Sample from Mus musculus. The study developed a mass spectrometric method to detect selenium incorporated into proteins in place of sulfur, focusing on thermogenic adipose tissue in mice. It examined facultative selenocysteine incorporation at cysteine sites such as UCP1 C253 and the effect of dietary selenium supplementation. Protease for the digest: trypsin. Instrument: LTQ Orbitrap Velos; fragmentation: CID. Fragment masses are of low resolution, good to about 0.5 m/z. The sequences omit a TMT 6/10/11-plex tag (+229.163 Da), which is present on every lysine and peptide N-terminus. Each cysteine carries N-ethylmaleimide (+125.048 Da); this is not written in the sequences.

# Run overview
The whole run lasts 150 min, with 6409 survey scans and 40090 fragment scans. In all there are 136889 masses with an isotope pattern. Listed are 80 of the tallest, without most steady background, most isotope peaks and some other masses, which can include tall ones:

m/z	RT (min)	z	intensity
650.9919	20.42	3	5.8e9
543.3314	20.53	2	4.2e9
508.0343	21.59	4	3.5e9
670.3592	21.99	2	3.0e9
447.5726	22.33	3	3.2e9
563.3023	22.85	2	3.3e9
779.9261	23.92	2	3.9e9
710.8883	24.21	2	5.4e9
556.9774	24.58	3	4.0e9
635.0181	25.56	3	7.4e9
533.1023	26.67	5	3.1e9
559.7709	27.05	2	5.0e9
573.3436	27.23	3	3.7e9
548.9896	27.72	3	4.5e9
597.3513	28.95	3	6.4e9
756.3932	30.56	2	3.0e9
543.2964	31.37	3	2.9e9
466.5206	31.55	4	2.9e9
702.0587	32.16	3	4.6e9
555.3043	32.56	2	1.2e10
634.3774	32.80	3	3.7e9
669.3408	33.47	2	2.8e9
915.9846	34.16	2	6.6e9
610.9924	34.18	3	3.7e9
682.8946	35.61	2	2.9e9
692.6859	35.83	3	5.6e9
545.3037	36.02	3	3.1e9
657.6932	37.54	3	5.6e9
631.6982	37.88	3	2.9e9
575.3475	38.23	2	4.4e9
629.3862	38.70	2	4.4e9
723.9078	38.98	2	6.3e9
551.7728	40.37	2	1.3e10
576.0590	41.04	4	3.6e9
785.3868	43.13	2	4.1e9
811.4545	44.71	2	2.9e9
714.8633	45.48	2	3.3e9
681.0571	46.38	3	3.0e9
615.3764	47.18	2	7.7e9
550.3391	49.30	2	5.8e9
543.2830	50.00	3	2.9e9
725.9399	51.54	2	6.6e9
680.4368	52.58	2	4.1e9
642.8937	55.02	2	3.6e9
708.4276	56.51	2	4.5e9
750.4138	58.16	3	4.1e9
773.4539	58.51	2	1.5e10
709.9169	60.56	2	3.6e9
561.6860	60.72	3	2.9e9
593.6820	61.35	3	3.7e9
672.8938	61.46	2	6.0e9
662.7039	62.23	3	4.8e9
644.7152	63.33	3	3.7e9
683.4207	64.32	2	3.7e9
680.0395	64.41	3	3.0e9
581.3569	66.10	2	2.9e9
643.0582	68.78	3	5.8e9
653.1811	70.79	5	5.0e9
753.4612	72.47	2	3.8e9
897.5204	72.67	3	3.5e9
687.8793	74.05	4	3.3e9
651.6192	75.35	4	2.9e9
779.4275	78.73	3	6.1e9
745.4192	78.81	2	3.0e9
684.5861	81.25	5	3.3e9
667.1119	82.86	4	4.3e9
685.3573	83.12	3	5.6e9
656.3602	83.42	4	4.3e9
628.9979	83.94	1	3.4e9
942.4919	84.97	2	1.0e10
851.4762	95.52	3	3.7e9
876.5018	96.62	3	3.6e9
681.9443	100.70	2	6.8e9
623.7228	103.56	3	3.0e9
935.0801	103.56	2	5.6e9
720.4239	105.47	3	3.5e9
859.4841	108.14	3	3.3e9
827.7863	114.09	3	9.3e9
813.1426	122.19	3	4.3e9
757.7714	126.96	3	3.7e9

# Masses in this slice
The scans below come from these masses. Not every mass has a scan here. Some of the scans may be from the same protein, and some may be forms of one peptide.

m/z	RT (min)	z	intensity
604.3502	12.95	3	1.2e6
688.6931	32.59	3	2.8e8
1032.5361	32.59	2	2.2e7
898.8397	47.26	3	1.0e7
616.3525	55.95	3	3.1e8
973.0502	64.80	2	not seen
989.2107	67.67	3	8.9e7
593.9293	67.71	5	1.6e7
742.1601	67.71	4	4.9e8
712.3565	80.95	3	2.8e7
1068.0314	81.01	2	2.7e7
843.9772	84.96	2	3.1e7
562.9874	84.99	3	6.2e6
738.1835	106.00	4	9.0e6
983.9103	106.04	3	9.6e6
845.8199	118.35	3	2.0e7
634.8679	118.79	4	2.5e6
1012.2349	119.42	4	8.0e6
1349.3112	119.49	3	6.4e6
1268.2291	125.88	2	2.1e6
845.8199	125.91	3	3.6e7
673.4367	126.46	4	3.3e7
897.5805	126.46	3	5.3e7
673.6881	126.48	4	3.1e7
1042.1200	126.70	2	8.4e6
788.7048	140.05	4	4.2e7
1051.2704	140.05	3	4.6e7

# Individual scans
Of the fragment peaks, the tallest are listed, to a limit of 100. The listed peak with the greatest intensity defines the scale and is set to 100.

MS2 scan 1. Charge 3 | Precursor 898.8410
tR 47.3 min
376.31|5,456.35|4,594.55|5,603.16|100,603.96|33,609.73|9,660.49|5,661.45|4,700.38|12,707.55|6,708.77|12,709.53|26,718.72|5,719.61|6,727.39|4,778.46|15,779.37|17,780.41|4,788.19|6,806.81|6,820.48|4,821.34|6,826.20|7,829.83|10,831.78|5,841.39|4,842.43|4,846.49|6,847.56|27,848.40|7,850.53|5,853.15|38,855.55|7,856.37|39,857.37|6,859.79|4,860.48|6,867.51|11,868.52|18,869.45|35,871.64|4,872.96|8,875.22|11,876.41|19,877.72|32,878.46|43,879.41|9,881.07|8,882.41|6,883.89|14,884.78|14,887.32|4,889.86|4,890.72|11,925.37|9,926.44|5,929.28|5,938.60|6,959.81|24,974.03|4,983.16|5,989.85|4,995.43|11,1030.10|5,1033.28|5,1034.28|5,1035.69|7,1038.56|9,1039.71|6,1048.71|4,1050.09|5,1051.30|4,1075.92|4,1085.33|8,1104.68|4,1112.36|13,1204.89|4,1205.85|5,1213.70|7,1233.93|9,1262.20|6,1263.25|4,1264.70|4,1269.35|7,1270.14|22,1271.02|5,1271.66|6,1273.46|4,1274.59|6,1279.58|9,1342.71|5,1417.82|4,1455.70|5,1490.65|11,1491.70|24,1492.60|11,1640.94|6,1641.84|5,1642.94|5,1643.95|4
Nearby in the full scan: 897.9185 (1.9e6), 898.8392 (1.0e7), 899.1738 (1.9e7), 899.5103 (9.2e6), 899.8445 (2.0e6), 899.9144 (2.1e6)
Interpreted peaks: 376.31 = y(1)+, 603.16 = y(7)++, 700.38 = y(5)-H2O+, 707.55 = b(5)+, 778.46 = b(6)+, 788.19 = y(11)++, 847.56 = y(6)+, 848.40 = y(6)+ isotope, 1038.56 = y(17)++, 1490.65 = b(14)+
Candidate: GSVFSAPSASGTPN(deam)KETAGLK (very strong, 98%)

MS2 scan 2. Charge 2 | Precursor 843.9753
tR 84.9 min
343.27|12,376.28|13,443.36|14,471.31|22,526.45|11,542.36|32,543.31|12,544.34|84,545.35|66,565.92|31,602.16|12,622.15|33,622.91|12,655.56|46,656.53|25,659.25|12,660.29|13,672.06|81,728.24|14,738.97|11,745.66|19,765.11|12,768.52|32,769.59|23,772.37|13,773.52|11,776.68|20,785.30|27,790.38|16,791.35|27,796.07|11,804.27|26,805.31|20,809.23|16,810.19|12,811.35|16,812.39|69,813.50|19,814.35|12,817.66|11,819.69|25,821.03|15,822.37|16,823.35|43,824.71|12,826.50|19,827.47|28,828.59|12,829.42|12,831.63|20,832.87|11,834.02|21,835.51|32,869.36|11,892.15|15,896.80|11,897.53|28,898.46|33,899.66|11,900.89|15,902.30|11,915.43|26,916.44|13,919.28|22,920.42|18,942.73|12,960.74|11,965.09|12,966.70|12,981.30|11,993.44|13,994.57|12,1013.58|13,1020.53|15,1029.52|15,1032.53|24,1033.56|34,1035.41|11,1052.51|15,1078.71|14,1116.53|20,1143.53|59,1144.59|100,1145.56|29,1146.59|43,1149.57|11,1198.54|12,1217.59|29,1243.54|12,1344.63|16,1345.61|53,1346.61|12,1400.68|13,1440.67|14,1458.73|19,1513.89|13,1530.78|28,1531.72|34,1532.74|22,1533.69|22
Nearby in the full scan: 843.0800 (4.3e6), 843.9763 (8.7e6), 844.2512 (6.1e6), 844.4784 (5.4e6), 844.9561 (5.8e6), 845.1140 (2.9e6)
Interpreted peaks: 343.27 = b(1)+, 443.36 = a(3)+, 471.31 = b(3)+, 542.36 = b(4)+, 543.31 = b(4)+ isotope, 544.34 = y(4)+, 655.56 = b(5)+, 656.53 = b(5)+ isotope, 659.25 = y(5)+, 768.52 = b(6)+, 772.37 = y(6)-H2O+, 790.38 = y(6)+, 897.53 = b(7)+, 919.28 = y(7)+, 1032.53 = y(8)+, 1143.53 = b(9)+, 1145.56 = y(9)+, 1344.63 = y(12)+
Candidate: LGAALIEMDQQLR (very strong, 99%)

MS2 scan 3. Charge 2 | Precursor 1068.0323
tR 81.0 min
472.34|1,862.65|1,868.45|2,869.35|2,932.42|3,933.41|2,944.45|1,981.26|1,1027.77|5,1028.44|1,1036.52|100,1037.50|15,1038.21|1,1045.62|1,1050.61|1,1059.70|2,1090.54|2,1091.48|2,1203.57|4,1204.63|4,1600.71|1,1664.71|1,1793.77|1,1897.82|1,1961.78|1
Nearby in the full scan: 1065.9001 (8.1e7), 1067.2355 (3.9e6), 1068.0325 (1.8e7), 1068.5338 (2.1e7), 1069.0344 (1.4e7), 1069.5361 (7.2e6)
Interpreted peaks: 472.34 = b(2)+, 932.42 = y(9)+, 933.41 = y(9)+ isotope, 1027.77 = y(10)-H2O+, 1090.54 = b(6)+, 1203.57 = b(7)+
Candidate: LELNYCIPM(ox)GVQGGDR (strong, 90%)

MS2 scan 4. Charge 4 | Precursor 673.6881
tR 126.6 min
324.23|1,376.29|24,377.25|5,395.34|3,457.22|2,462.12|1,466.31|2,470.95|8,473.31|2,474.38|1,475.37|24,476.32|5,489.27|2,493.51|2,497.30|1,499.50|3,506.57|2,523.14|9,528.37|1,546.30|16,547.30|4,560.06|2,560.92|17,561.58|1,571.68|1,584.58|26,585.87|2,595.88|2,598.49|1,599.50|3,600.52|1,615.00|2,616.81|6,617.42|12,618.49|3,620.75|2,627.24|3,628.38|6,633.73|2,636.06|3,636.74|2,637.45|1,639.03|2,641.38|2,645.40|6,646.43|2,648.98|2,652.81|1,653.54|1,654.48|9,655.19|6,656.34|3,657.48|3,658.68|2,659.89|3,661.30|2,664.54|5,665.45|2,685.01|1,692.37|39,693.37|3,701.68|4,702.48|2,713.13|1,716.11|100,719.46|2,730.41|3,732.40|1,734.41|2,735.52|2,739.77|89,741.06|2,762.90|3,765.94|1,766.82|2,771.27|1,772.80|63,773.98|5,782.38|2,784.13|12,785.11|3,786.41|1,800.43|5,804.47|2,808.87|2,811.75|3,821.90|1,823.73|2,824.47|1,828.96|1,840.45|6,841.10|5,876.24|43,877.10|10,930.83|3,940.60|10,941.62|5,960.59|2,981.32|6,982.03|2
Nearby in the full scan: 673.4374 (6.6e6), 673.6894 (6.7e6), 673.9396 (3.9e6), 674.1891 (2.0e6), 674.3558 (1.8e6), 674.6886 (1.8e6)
Interpreted peaks: 376.29 = y(1)+, 377.25 = y(1)+ isotope, 475.37 = y(2)+, 476.32 = y(2)+ isotope, 546.30 = y(3)+, 547.30 = y(3)+ isotope, 584.58 = b(7)++, 617.42 = y(4)+, 618.49 = y(4)+ isotope, 730.41 = y(5)+, 784.13 = b(12)++, 876.24 = b(14)++, 940.60 = y(7)+, 941.62 = y(7)+ isotope
Candidate: AKELGLPVGTAAIAPIIAAVK isolated at M+1 (very strong, 99%)

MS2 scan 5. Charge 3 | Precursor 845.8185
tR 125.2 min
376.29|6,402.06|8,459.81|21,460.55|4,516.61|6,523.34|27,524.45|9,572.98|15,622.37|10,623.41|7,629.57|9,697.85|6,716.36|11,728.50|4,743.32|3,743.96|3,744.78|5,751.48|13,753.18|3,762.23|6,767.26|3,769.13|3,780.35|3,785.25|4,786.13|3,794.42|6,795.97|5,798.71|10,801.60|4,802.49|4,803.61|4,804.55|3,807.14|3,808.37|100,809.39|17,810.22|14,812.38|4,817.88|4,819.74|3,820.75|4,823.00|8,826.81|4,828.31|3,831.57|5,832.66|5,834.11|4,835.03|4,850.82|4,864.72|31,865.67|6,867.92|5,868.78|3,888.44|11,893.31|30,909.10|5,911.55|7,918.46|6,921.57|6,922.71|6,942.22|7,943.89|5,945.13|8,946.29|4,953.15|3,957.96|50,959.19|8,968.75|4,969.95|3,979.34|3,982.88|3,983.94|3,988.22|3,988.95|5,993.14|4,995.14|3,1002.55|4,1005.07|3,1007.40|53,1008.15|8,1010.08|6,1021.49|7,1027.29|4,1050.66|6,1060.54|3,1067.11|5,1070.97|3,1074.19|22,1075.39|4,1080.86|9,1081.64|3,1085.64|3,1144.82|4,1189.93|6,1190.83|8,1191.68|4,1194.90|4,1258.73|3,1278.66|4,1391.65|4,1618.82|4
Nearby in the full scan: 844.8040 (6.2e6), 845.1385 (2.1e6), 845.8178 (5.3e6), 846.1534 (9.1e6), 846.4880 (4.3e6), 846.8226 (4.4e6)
Interpreted peaks: 459.81 = b(4)++, 523.34 = y(2)+, 524.45 = y(2)+ isotope, 572.98 = b(6)++, 622.37 = y(3)+, 629.57 = b(7)++, 751.48 = y(4)+, 803.61 = b(3)+, 808.37 = y(5)+, 864.72 = b(10)++, 893.31 = b(11)++, 918.46 = b(4)+, 921.57 = y(6)+, 957.96 = b(12)++, 1007.40 = b(13)++, 1050.66 = y(7)+, 1080.86 = b(14)++, 1144.82 = b(6)+, 1278.66 = y(8)+, 1391.65 = y(9)+
Candidate: TKDDIIICEIGEVFK (very strong, 99%)

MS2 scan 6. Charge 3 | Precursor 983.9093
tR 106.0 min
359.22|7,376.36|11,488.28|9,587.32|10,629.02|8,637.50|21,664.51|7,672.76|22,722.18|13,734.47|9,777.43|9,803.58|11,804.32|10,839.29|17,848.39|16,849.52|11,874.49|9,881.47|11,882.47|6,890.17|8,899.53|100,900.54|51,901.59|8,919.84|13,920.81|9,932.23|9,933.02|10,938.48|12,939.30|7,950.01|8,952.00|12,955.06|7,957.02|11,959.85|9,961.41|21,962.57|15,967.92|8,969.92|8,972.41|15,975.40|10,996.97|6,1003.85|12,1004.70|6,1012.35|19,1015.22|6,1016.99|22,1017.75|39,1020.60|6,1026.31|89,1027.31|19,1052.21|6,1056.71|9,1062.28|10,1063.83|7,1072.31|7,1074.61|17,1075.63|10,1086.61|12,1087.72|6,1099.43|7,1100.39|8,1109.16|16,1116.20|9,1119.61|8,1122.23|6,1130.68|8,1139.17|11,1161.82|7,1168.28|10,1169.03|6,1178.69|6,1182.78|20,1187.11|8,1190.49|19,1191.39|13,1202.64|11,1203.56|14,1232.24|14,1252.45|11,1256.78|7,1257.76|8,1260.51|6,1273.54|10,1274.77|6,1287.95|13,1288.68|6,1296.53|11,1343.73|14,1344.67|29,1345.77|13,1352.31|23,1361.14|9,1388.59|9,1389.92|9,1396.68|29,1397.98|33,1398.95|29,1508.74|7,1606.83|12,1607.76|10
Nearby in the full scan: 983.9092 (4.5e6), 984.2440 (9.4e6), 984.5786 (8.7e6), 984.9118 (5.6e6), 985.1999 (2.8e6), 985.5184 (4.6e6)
Interpreted peaks: 376.36 = y(1)+, 488.28 = b(2)+, 587.32 = b(3)+, 629.02 = y(8)++, 722.18 = y(10)++, 734.47 = b(4)+, 803.58 = y(11)++, 839.29 = y(12)++, 848.39 = b(5)+, 849.52 = b(5)+ isotope, 874.49 = y(13)++, 881.47 = y(7)-H2O+, 899.53 = y(7)+, 900.54 = y(7)+ isotope, 938.48 = y(14)++, 961.41 = b(6)+, 962.57 = b(6)+ isotope, 1026.31 = b(14)++, 1074.61 = b(7)+ or b(15)++, 1109.16 = y(17)++, 1202.64 = b(8)+, 1252.45 = b(19)++, 1256.78 = y(8)+, 1287.95 = b(20)++ or y(20)-NH3++, 1296.53 = y(20)++, 1343.73 = y(9)+, 1344.67 = b(10)+, 1345.77 = b(10)+ isotope, 1606.83 = b(12)+, 1607.76 = b(12)+ isotope
Candidate: EEVFNILQAAYVSKPGANLAK (very strong, 99%)

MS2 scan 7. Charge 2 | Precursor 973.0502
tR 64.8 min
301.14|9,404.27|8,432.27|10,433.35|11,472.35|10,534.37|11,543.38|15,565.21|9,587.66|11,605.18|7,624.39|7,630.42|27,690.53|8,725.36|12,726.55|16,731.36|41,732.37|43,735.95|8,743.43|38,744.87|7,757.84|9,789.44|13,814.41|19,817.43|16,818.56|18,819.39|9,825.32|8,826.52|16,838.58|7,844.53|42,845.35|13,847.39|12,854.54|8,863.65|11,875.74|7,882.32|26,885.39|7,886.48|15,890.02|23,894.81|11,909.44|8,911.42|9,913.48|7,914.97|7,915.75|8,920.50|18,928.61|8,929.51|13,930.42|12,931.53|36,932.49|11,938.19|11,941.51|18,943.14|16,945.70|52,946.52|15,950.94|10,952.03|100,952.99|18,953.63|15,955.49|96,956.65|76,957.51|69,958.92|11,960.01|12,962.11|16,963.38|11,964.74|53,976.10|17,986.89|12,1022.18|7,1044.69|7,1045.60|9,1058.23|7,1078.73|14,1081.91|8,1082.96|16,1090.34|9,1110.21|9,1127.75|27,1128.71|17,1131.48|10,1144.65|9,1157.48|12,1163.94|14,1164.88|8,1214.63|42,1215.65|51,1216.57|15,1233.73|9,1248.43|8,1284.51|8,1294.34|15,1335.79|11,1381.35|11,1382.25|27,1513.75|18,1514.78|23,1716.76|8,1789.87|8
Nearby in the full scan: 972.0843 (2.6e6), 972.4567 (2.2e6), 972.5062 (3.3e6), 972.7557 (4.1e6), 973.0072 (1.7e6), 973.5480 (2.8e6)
Interpreted peaks: 301.14 = b(1)+, 404.27 = a(2)+, 432.27 = b(2)+, 433.35 = y(2)+, 534.37 = y(3)+, 605.18 = y(4)+, 731.36 = b(5)+, 789.44 = y(6)+, 818.56 = b(6)+, 819.39 = b(6)+ isotope, 913.48 = y(8)-H2O+, 931.53 = y(8)+, 932.49 = y(8)+ isotope, 1127.75 = y(10)+, 1128.71 = y(10)+ isotope, 1214.63 = y(11)+, 1513.75 = y(14)+
Candidate: AMPSN(deam)SPVAALAATGK (very strong, 98%)

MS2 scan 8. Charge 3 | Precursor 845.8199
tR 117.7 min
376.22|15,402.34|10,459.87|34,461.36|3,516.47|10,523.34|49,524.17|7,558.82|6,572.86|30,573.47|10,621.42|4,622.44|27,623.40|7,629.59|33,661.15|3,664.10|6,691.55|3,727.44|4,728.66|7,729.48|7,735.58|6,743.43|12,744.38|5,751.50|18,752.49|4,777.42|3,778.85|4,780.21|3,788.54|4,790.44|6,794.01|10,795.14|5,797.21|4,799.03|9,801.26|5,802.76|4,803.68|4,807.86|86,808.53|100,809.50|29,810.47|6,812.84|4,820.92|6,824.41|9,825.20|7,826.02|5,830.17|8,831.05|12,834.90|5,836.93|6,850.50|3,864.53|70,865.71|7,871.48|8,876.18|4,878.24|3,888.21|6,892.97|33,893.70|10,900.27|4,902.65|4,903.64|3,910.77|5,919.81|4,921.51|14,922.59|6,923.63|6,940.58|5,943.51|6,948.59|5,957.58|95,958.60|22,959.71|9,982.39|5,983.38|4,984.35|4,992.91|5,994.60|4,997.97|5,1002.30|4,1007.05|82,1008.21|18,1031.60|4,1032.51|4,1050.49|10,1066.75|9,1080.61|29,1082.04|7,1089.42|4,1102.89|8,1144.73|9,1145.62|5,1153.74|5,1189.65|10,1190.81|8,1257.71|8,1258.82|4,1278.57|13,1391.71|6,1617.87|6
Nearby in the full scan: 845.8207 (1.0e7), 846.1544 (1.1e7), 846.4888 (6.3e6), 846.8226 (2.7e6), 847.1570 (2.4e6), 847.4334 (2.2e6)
Same precursor as scan 5, but 7 min earlier. Recurring here: scan 5's y(2)+, y(3)+, y(4)+, y(5)+, y(6)+, y(7)+, y(8)+ and y(9)+.
Interpreted peaks: 376.22 = y(1)+, 402.34 = b(3)++, 459.87 = b(4)++, 516.47 = b(5)++, 523.34 = y(2)+, 524.17 = y(2)+ isotope, 572.86 = b(6)++, 622.44 = y(3)+, 623.40 = y(3)+ isotope, 629.59 = b(7)++, 743.43 = b(8)++, 751.50 = y(4)+, 752.49 = y(4)+ isotope, 790.44 = y(5)-H2O+, 799.03 = b(9)-H2O++, 807.86 = b(9)++, 808.53 = y(5)+, 864.53 = b(10)++, 892.97 = b(11)++, 921.51 = y(6)+, 922.59 = y(6)+ isotope, 957.58 = b(12)++, 1007.05 = b(13)++, 1031.60 = b(5)+, 1050.49 = y(7)+, 1080.61 = b(14)++, 1102.89 = y(14)++, 1144.73 = b(6)+, 1145.62 = b(6)+ isotope, 1257.71 = b(7)+, 1258.82 = b(7)+ isotope, 1278.57 = y(8)+, 1391.71 = y(9)+, 1617.87 = y(11)+
Candidate: TKDDIIICEIGEVFK (very strong, 99%)

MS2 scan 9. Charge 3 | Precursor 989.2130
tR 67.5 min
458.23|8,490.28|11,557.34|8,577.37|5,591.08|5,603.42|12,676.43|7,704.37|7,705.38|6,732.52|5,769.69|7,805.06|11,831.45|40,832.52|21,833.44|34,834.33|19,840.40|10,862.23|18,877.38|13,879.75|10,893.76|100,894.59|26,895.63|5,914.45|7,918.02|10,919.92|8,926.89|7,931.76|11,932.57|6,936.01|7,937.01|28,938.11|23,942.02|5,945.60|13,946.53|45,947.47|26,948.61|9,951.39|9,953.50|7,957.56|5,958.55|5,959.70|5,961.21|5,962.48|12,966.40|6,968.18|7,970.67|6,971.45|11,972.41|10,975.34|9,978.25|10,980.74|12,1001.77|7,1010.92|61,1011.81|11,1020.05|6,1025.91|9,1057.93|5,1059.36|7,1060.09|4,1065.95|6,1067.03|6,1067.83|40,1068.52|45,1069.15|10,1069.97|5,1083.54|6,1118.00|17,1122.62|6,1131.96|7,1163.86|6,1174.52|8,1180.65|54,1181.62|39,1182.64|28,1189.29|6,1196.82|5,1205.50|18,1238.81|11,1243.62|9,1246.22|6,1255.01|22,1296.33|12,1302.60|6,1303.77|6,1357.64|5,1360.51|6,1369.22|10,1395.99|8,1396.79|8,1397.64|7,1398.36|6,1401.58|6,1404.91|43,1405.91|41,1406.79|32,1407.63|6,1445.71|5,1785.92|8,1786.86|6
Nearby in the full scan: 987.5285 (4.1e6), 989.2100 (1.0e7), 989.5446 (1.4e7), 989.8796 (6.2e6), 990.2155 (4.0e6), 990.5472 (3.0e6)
Interpreted peaks: 458.23 = b(1)+, 490.28 = y(2)+, 557.34 = b(2)+, 603.42 = y(3)+, 676.43 = a(3)+, 704.37 = b(3)+, 732.52 = y(4)+, 769.69 = y(9)++, 805.06 = y(10)++, 831.45 = y(5)+, 832.52 = y(5)+ isotope, 833.44 = b(4)+, 834.33 = b(4)+ isotope, 862.23 = y(11)++, 893.76 = b(11)++, 942.02 = b(12)++, 946.53 = y(6)+ or b(5)+, 962.48 = y(13)++, 1010.92 = y(14)++ or b(13)++, 1068.52 = b(14)++, 1083.54 = y(7)+, 1118.00 = b(15)++, 1122.62 = y(16)-H2O++, 1180.65 = y(8)+, 1181.62 = y(8)+ isotope, 1205.50 = y(17)++, 1238.81 = b(17)++, 1243.62 = b(8)+, 1255.01 = y(18)++, 1357.64 = b(9)+, 1785.92 = b(11)+, 1786.86 = b(11)+ isotope
Candidate: CVFELPAENAKPHDVEINK (very strong, 99%)

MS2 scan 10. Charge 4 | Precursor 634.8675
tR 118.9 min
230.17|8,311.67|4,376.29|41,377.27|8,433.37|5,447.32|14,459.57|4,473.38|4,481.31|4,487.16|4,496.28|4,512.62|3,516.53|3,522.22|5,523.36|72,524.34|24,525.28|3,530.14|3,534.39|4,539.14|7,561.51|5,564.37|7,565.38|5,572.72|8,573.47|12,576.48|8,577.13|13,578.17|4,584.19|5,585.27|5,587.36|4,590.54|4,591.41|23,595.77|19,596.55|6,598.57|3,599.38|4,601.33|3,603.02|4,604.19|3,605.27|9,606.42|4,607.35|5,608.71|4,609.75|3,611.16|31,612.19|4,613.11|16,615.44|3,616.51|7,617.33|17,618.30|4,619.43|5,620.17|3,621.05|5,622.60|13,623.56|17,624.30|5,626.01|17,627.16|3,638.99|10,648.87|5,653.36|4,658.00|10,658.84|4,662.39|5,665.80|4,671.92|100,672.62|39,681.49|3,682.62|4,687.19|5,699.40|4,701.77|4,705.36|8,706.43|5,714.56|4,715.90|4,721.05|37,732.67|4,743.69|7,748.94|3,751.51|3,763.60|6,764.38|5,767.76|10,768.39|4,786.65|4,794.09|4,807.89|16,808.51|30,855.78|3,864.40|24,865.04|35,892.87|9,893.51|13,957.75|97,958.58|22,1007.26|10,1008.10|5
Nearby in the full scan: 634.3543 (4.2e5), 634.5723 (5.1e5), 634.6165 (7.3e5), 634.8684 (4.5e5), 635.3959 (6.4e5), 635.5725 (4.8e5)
Interpreted peaks: 376.29 = y(1)+, 377.27 = y(1)+ isotope, 523.36 = y(2)+, 524.34 = y(2)+ isotope, 622.60 = y(3)+, 751.51 = y(4)+, 807.89 = b(9)++, 808.51 = y(5)+, 864.40 = b(10)++, 892.87 = b(11)++, 957.75 = b(12)++, 1007.26 = b(13)++
Candidate: TKDDIIICEIGEVFK isolated at M+1 (very strong, 99%)

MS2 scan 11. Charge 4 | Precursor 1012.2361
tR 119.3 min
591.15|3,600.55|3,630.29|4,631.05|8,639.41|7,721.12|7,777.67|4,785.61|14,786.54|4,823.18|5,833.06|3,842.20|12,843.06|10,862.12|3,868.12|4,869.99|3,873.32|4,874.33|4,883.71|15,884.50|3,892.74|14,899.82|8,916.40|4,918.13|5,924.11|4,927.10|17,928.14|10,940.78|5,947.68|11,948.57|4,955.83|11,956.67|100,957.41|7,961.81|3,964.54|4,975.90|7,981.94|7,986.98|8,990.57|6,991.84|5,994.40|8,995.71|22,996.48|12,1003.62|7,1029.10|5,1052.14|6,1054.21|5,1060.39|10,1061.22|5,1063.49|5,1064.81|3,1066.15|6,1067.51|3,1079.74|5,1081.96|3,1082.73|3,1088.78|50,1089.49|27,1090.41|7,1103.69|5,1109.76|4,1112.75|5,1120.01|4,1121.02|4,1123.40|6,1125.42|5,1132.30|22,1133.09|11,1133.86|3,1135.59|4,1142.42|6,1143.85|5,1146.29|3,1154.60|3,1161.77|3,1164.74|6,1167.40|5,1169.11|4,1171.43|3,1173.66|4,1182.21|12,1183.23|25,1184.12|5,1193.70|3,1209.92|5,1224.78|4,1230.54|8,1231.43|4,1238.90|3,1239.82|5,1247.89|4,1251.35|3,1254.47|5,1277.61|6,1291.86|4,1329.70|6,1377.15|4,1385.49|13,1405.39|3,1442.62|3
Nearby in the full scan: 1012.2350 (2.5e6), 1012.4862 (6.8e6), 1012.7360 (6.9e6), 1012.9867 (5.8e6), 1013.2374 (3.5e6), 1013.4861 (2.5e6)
Interpreted peaks: 785.61 = b(12)++, 842.20 = b(13)++, 892.74 = b(14)++, 916.40 = b(7)+, 995.71 = y(17)++, 1060.39 = y(18)++, 1063.49 = b(8)+, 1088.78 = y(19)++, 1132.30 = y(20)++, 1277.61 = b(10)+, 1385.49 = y(24)++
Candidate: SGQNNSVFTLYELTSGEDTEDEEFHGLDEATLLR (strong, 90%)

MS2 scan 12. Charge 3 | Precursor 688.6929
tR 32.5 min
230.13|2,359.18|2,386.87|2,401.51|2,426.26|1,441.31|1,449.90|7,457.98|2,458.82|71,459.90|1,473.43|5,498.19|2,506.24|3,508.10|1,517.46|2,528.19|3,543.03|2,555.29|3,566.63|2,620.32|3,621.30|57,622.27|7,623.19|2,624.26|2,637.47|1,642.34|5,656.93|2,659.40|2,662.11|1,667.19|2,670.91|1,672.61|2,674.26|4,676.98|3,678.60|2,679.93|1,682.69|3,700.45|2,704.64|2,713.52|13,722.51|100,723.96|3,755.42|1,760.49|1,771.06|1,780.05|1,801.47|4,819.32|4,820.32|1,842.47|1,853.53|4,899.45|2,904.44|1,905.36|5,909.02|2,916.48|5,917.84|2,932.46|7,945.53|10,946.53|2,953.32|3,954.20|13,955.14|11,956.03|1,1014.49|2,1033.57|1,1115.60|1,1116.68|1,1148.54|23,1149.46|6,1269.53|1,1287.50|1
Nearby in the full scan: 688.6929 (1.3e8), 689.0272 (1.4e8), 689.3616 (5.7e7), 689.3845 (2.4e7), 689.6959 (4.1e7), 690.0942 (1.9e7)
Interpreted peaks: 359.18 = b(1)+, 458.82 = y(9)++, 506.24 = b(2)+, 555.29 = y(5)-NH3+, 621.30 = b(3)+, 622.27 = b(3)+ isotope, 642.34 = y(6)-NH3+, 659.40 = y(6)+, 682.69 = p-H2O+++, 713.52 = y(14)-H2O++, 722.51 = y(14)++, 801.47 = b(5)-H2O+, 819.32 = b(5)+, 820.32 = b(5)+ isotope, 853.53 = y(16)++, 916.48 = y(9)+, 932.46 = b(6)+, 945.53 = b(16)++, 1148.54 = b(8)+, 1149.46 = b(8)+ isotope
Candidate: EFDPTITDGSLSGPSRR (very strong, 99%)

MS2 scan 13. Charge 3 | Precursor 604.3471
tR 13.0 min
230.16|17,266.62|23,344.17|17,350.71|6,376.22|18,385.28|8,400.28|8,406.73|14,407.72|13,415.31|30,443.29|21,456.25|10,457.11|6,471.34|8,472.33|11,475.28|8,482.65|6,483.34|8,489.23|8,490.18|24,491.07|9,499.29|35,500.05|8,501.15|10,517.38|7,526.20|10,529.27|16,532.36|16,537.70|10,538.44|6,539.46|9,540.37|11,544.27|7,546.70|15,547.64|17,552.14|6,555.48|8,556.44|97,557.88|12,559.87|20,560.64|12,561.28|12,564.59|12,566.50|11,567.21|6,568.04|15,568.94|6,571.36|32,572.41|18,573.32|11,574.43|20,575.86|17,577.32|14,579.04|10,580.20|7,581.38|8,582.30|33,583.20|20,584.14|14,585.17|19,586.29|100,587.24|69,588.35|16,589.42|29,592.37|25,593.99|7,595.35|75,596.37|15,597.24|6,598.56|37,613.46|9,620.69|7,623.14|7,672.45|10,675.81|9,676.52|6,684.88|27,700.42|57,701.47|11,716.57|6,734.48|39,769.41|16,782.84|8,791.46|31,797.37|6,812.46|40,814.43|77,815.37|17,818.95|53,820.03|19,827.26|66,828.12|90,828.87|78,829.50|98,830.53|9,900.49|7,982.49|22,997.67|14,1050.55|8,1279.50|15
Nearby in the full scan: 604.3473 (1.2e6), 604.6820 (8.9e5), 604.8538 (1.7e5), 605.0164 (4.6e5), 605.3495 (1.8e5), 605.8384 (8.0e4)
Interpreted peaks: 344.17 = b(1)+, 350.71 = b(4)++, 415.31 = a(2)+, 443.29 = b(2)+, 456.25 = b(6)++, 499.29 = y(7)++, 532.36 = y(2)+, 540.37 = b(8)++, 556.44 = y(8)++, 571.36 = b(3)+, 575.86 = b(9)++, 598.56 = p-H2O+++, 684.88 = y(10)++, 700.42 = b(4)+, 701.47 = b(4)+ isotope, 734.48 = y(11)++, 797.37 = b(5)-NH3+, 812.46 = y(5)-NH3+, 814.43 = b(5)+, 815.37 = b(5)+ isotope, 818.95 = b(11)++, 829.50 = y(5)+, 830.53 = y(5)+ isotope, 900.49 = y(6)+, 982.49 = b(7)+, 997.67 = y(7)+
Candidate: NVQENPAPAEKR (very strong, 99%)

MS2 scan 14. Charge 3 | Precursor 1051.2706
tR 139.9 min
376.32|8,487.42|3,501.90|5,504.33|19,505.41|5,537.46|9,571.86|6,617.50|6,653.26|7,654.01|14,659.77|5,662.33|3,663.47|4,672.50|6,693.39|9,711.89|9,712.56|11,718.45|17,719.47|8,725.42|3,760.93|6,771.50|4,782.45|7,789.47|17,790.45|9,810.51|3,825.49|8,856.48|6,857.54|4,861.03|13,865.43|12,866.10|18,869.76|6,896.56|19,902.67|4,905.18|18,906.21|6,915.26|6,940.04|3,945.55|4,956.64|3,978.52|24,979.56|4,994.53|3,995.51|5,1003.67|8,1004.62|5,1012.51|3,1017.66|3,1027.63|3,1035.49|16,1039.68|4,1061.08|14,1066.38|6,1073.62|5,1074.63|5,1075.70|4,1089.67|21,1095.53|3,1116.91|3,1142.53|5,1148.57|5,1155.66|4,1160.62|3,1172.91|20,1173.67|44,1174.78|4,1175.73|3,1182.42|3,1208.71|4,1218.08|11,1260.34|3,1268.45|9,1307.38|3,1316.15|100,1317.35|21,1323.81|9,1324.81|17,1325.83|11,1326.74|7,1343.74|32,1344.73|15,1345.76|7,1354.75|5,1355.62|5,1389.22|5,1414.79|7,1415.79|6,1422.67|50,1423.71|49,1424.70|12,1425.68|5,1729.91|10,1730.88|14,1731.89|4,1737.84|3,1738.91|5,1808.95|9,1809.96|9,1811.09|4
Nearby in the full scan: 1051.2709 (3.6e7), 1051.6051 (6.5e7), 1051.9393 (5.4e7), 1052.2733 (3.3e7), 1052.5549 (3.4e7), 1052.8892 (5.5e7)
Interpreted peaks: 376.32 = y(1)+, 504.33 = y(2)+, 505.41 = y(2)+ isotope, 537.46 = b(9)++, 617.50 = y(3)+, 672.50 = y(11)++, 711.89 = b(12)++, 718.45 = y(4)+, 719.47 = y(4)+ isotope, 771.50 = y(5)-H2O+, 782.45 = b(6)+, 789.47 = y(5)+, 790.45 = y(5)+ isotope, 865.43 = y(15)++, 902.67 = y(6)+, 905.18 = b(16)++, 915.26 = y(16)++, 945.55 = b(7)+, 1003.67 = y(7)+, 1004.62 = y(7)+ isotope, 1039.68 = b(19)++, 1073.62 = b(9)+, 1160.62 = b(10)+, 1218.08 = b(23)++, 1268.45 = b(24)++, 1316.15 = b(25)-H2O++, 1323.81 = b(11)+, 1324.81 = b(25)++, 1343.74 = y(11)+, 1344.73 = y(11)+ isotope, 1414.79 = y(12)+, 1415.79 = y(12)+ isotope, 1422.67 = b(12)+, 1423.71 = b(12)+ isotope, 1729.91 = y(15)+, 1730.88 = y(15)+ isotope, 1737.84 = b(15)+, 1808.95 = b(16)+, 1809.96 = b(16)+ isotope
Candidate: IPTAGIYGASYVPFAAPATATIATLQK (very strong, 99%)

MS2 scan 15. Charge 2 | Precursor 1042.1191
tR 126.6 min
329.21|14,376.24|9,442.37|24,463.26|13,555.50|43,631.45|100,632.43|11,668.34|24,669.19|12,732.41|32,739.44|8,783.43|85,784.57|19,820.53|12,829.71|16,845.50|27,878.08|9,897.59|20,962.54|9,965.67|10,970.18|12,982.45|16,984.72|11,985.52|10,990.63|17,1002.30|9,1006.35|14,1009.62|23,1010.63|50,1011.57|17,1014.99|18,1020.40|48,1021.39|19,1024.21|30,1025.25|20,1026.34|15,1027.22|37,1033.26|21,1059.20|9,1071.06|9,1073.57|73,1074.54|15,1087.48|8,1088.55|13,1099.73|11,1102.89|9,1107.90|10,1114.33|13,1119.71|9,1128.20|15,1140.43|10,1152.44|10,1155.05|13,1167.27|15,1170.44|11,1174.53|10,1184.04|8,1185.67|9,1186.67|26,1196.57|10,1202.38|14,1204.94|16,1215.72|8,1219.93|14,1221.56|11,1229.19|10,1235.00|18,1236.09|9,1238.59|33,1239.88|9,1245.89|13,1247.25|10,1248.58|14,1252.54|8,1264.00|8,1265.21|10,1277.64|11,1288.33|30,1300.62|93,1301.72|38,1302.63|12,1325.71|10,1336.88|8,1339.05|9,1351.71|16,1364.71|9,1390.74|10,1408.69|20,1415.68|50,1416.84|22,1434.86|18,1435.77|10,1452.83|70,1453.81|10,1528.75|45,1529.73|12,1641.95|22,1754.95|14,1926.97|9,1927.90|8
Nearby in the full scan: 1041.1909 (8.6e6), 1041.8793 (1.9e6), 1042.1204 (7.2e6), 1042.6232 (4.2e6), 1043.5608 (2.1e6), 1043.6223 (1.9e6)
Interpreted peaks: 329.21 = b(1)+, 376.24 = y(1)+, 442.37 = b(2)+, 463.26 = y(2)+, 555.50 = b(3)+, 631.45 = y(4)+, 632.43 = y(4)+ isotope, 668.34 = b(4)+, 669.19 = b(4)+ isotope, 732.41 = y(5)+, 783.43 = b(5)+, 784.57 = b(5)+ isotope, 845.50 = y(6)+, 878.08 = y(13)++, 897.59 = b(6)+, 1010.63 = b(7)+, 1011.57 = b(7)+ isotope, 1033.26 = p-H2O++, 1073.57 = y(7)+, 1074.54 = y(7)+ isotope, 1186.67 = y(8)+, 1221.56 = b(8)-NH3+, 1238.59 = b(8)+, 1300.62 = y(9)+, 1301.72 = y(9)+ isotope, 1351.71 = b(9)+, 1415.68 = y(10)+, 1416.84 = y(10)+ isotope, 1434.86 = b(10)-H2O+, 1452.83 = b(10)+, 1453.81 = b(10)+ isotope, 1528.75 = y(11)+, 1529.73 = y(11)+ isotope, 1641.95 = y(12)+, 1754.95 = y(13)+
Candidate: VLIIDNLCLTPASK (very strong, 99%)

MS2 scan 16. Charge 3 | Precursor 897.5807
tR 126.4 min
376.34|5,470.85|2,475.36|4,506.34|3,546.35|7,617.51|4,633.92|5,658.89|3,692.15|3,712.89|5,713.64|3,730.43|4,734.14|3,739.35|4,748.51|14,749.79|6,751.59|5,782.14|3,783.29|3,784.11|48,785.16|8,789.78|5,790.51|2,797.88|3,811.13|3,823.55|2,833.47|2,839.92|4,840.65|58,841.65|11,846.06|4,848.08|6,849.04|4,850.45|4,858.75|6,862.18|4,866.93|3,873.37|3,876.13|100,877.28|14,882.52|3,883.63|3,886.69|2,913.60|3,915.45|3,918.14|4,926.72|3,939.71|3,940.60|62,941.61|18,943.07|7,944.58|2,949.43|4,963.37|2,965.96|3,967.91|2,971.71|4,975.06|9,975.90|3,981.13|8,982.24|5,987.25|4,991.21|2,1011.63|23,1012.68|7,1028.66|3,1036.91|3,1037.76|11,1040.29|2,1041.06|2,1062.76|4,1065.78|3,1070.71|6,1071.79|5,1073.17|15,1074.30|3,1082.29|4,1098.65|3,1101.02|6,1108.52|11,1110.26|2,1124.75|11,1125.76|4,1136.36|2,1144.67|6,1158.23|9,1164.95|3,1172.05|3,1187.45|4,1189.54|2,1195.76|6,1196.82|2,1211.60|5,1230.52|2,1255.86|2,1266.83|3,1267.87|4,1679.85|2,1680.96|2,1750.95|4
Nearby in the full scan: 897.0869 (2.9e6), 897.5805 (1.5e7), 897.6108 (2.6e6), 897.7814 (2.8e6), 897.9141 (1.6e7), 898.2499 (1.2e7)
Interpreted peaks: 376.34 = y(1)+, 475.36 = y(2)+, 546.35 = y(3)+, 617.51 = y(4)+, 730.43 = y(5)+, 748.51 = b(11)++, 784.11 = b(12)++, 811.13 = y(15)++, 840.65 = b(13)++, 876.13 = b(14)++, 882.52 = b(4)-H2O+, 940.60 = y(7)+, 941.61 = y(7)+ isotope, 981.13 = b(16)++, 1011.63 = y(8)+, 1012.68 = y(8)+ isotope, 1037.76 = b(17)++, 1070.71 = b(6)+, 1071.79 = b(6)+ isotope, 1073.17 = b(18)++, 1108.52 = b(19)++, 1124.75 = y(9)+, 1125.76 = y(9)+ isotope, 1158.23 = b(20)++, 1750.95 = b(14)+
Candidate: AKELGLPVGTAAIAPIIAAVK (very strong, 99%)

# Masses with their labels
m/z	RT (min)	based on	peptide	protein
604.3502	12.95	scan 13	NVQENPAPAEKR	Elac2
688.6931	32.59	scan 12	EFDPTITDGSLSGPSRR	Cald1
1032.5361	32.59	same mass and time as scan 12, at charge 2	EFDPTITDGSLSGPSRR	Cald1
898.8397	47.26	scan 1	GSVFSAPSASGTPN(deam)KETAGLK	Cald1
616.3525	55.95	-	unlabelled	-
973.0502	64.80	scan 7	AMPSN(deam)SPVAALAATGK	Vapb
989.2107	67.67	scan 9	CVFELPAENAKPHDVEINK	Vapb
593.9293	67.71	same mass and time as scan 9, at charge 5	CVFELPAENAKPHDVEINK	Vapb
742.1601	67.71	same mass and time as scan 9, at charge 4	CVFELPAENAKPHDVEINK	Vapb
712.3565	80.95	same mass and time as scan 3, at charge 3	LELNYCIPM(ox)GVQGGDR	Samm50
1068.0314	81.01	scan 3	LELNYCIPM(ox)GVQGGDR	Samm50
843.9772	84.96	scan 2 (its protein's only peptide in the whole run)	LGAALIEMDQQLR	Dgkd (rests on one peptide)
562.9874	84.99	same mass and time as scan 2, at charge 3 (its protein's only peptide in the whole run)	LGAALIEMDQQLR	Dgkd (rests on one peptide)
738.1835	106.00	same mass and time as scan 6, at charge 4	EEVFNILQAAYVSKPGANLAK	Met
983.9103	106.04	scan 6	EEVFNILQAAYVSKPGANLAK	Met
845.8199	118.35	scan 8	TKDDIIICEIGEVFK	Samm50
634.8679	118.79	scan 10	TKDDIIICEIGEVFK isolated at M+1	Samm50
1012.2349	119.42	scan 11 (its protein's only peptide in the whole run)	SGQNNSVFTLYELTSGEDTEDEEFHGLDEATLLR	Vps25 (rests on one peptide)
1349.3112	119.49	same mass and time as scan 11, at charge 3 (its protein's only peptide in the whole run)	SGQNNSVFTLYELTSGEDTEDEEFHGLDEATLLR	Vps25 (rests on one peptide)
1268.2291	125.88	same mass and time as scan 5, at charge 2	TKDDIIICEIGEVFK	Samm50
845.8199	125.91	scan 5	TKDDIIICEIGEVFK	Samm50
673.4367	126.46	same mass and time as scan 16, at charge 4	AKELGLPVGTAAIAPIIAAVK	Elac2
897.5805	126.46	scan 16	AKELGLPVGTAAIAPIIAAVK	Elac2
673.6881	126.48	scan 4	AKELGLPVGTAAIAPIIAAVK isolated at M+1	Elac2
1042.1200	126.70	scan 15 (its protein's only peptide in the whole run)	VLIIDNLCLTPASK	Wdfy3 (rests on one peptide)
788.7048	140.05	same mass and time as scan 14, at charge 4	IPTAGIYGASYVPFAAPATATIATLQK	Rbm47
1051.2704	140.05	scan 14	IPTAGIYGASYVPFAAPATATIATLQK	Rbm47

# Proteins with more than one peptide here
- Scans 1 and 12: 2 peptides of Caldesmon 1 (Cald1, E9QA15). These scans cover residues 120-136 and 694-714 of its 768 residues.
- Scans 3, 5, 8 and 10: 2 peptides of Sorting and assembly machinery component 50 homolog (Samm50, Q8BGH2). These scans cover residues 58-72 and 440-455 of its 469 residues.
- Scans 4, 13 and 16: 2 peptides of Zinc phosphodiesterase ELAC protein 2 (Elac2, Q80Y81). These scans cover residues 255-275 and 462-473 of its 831 residues.
- Scans 7 and 9: 2 peptides of Vesicle-associated membrane protein-associated protein B (Vapb, Q9QY76). These scans cover residues 121-139 and 201-216 of its 243 residues.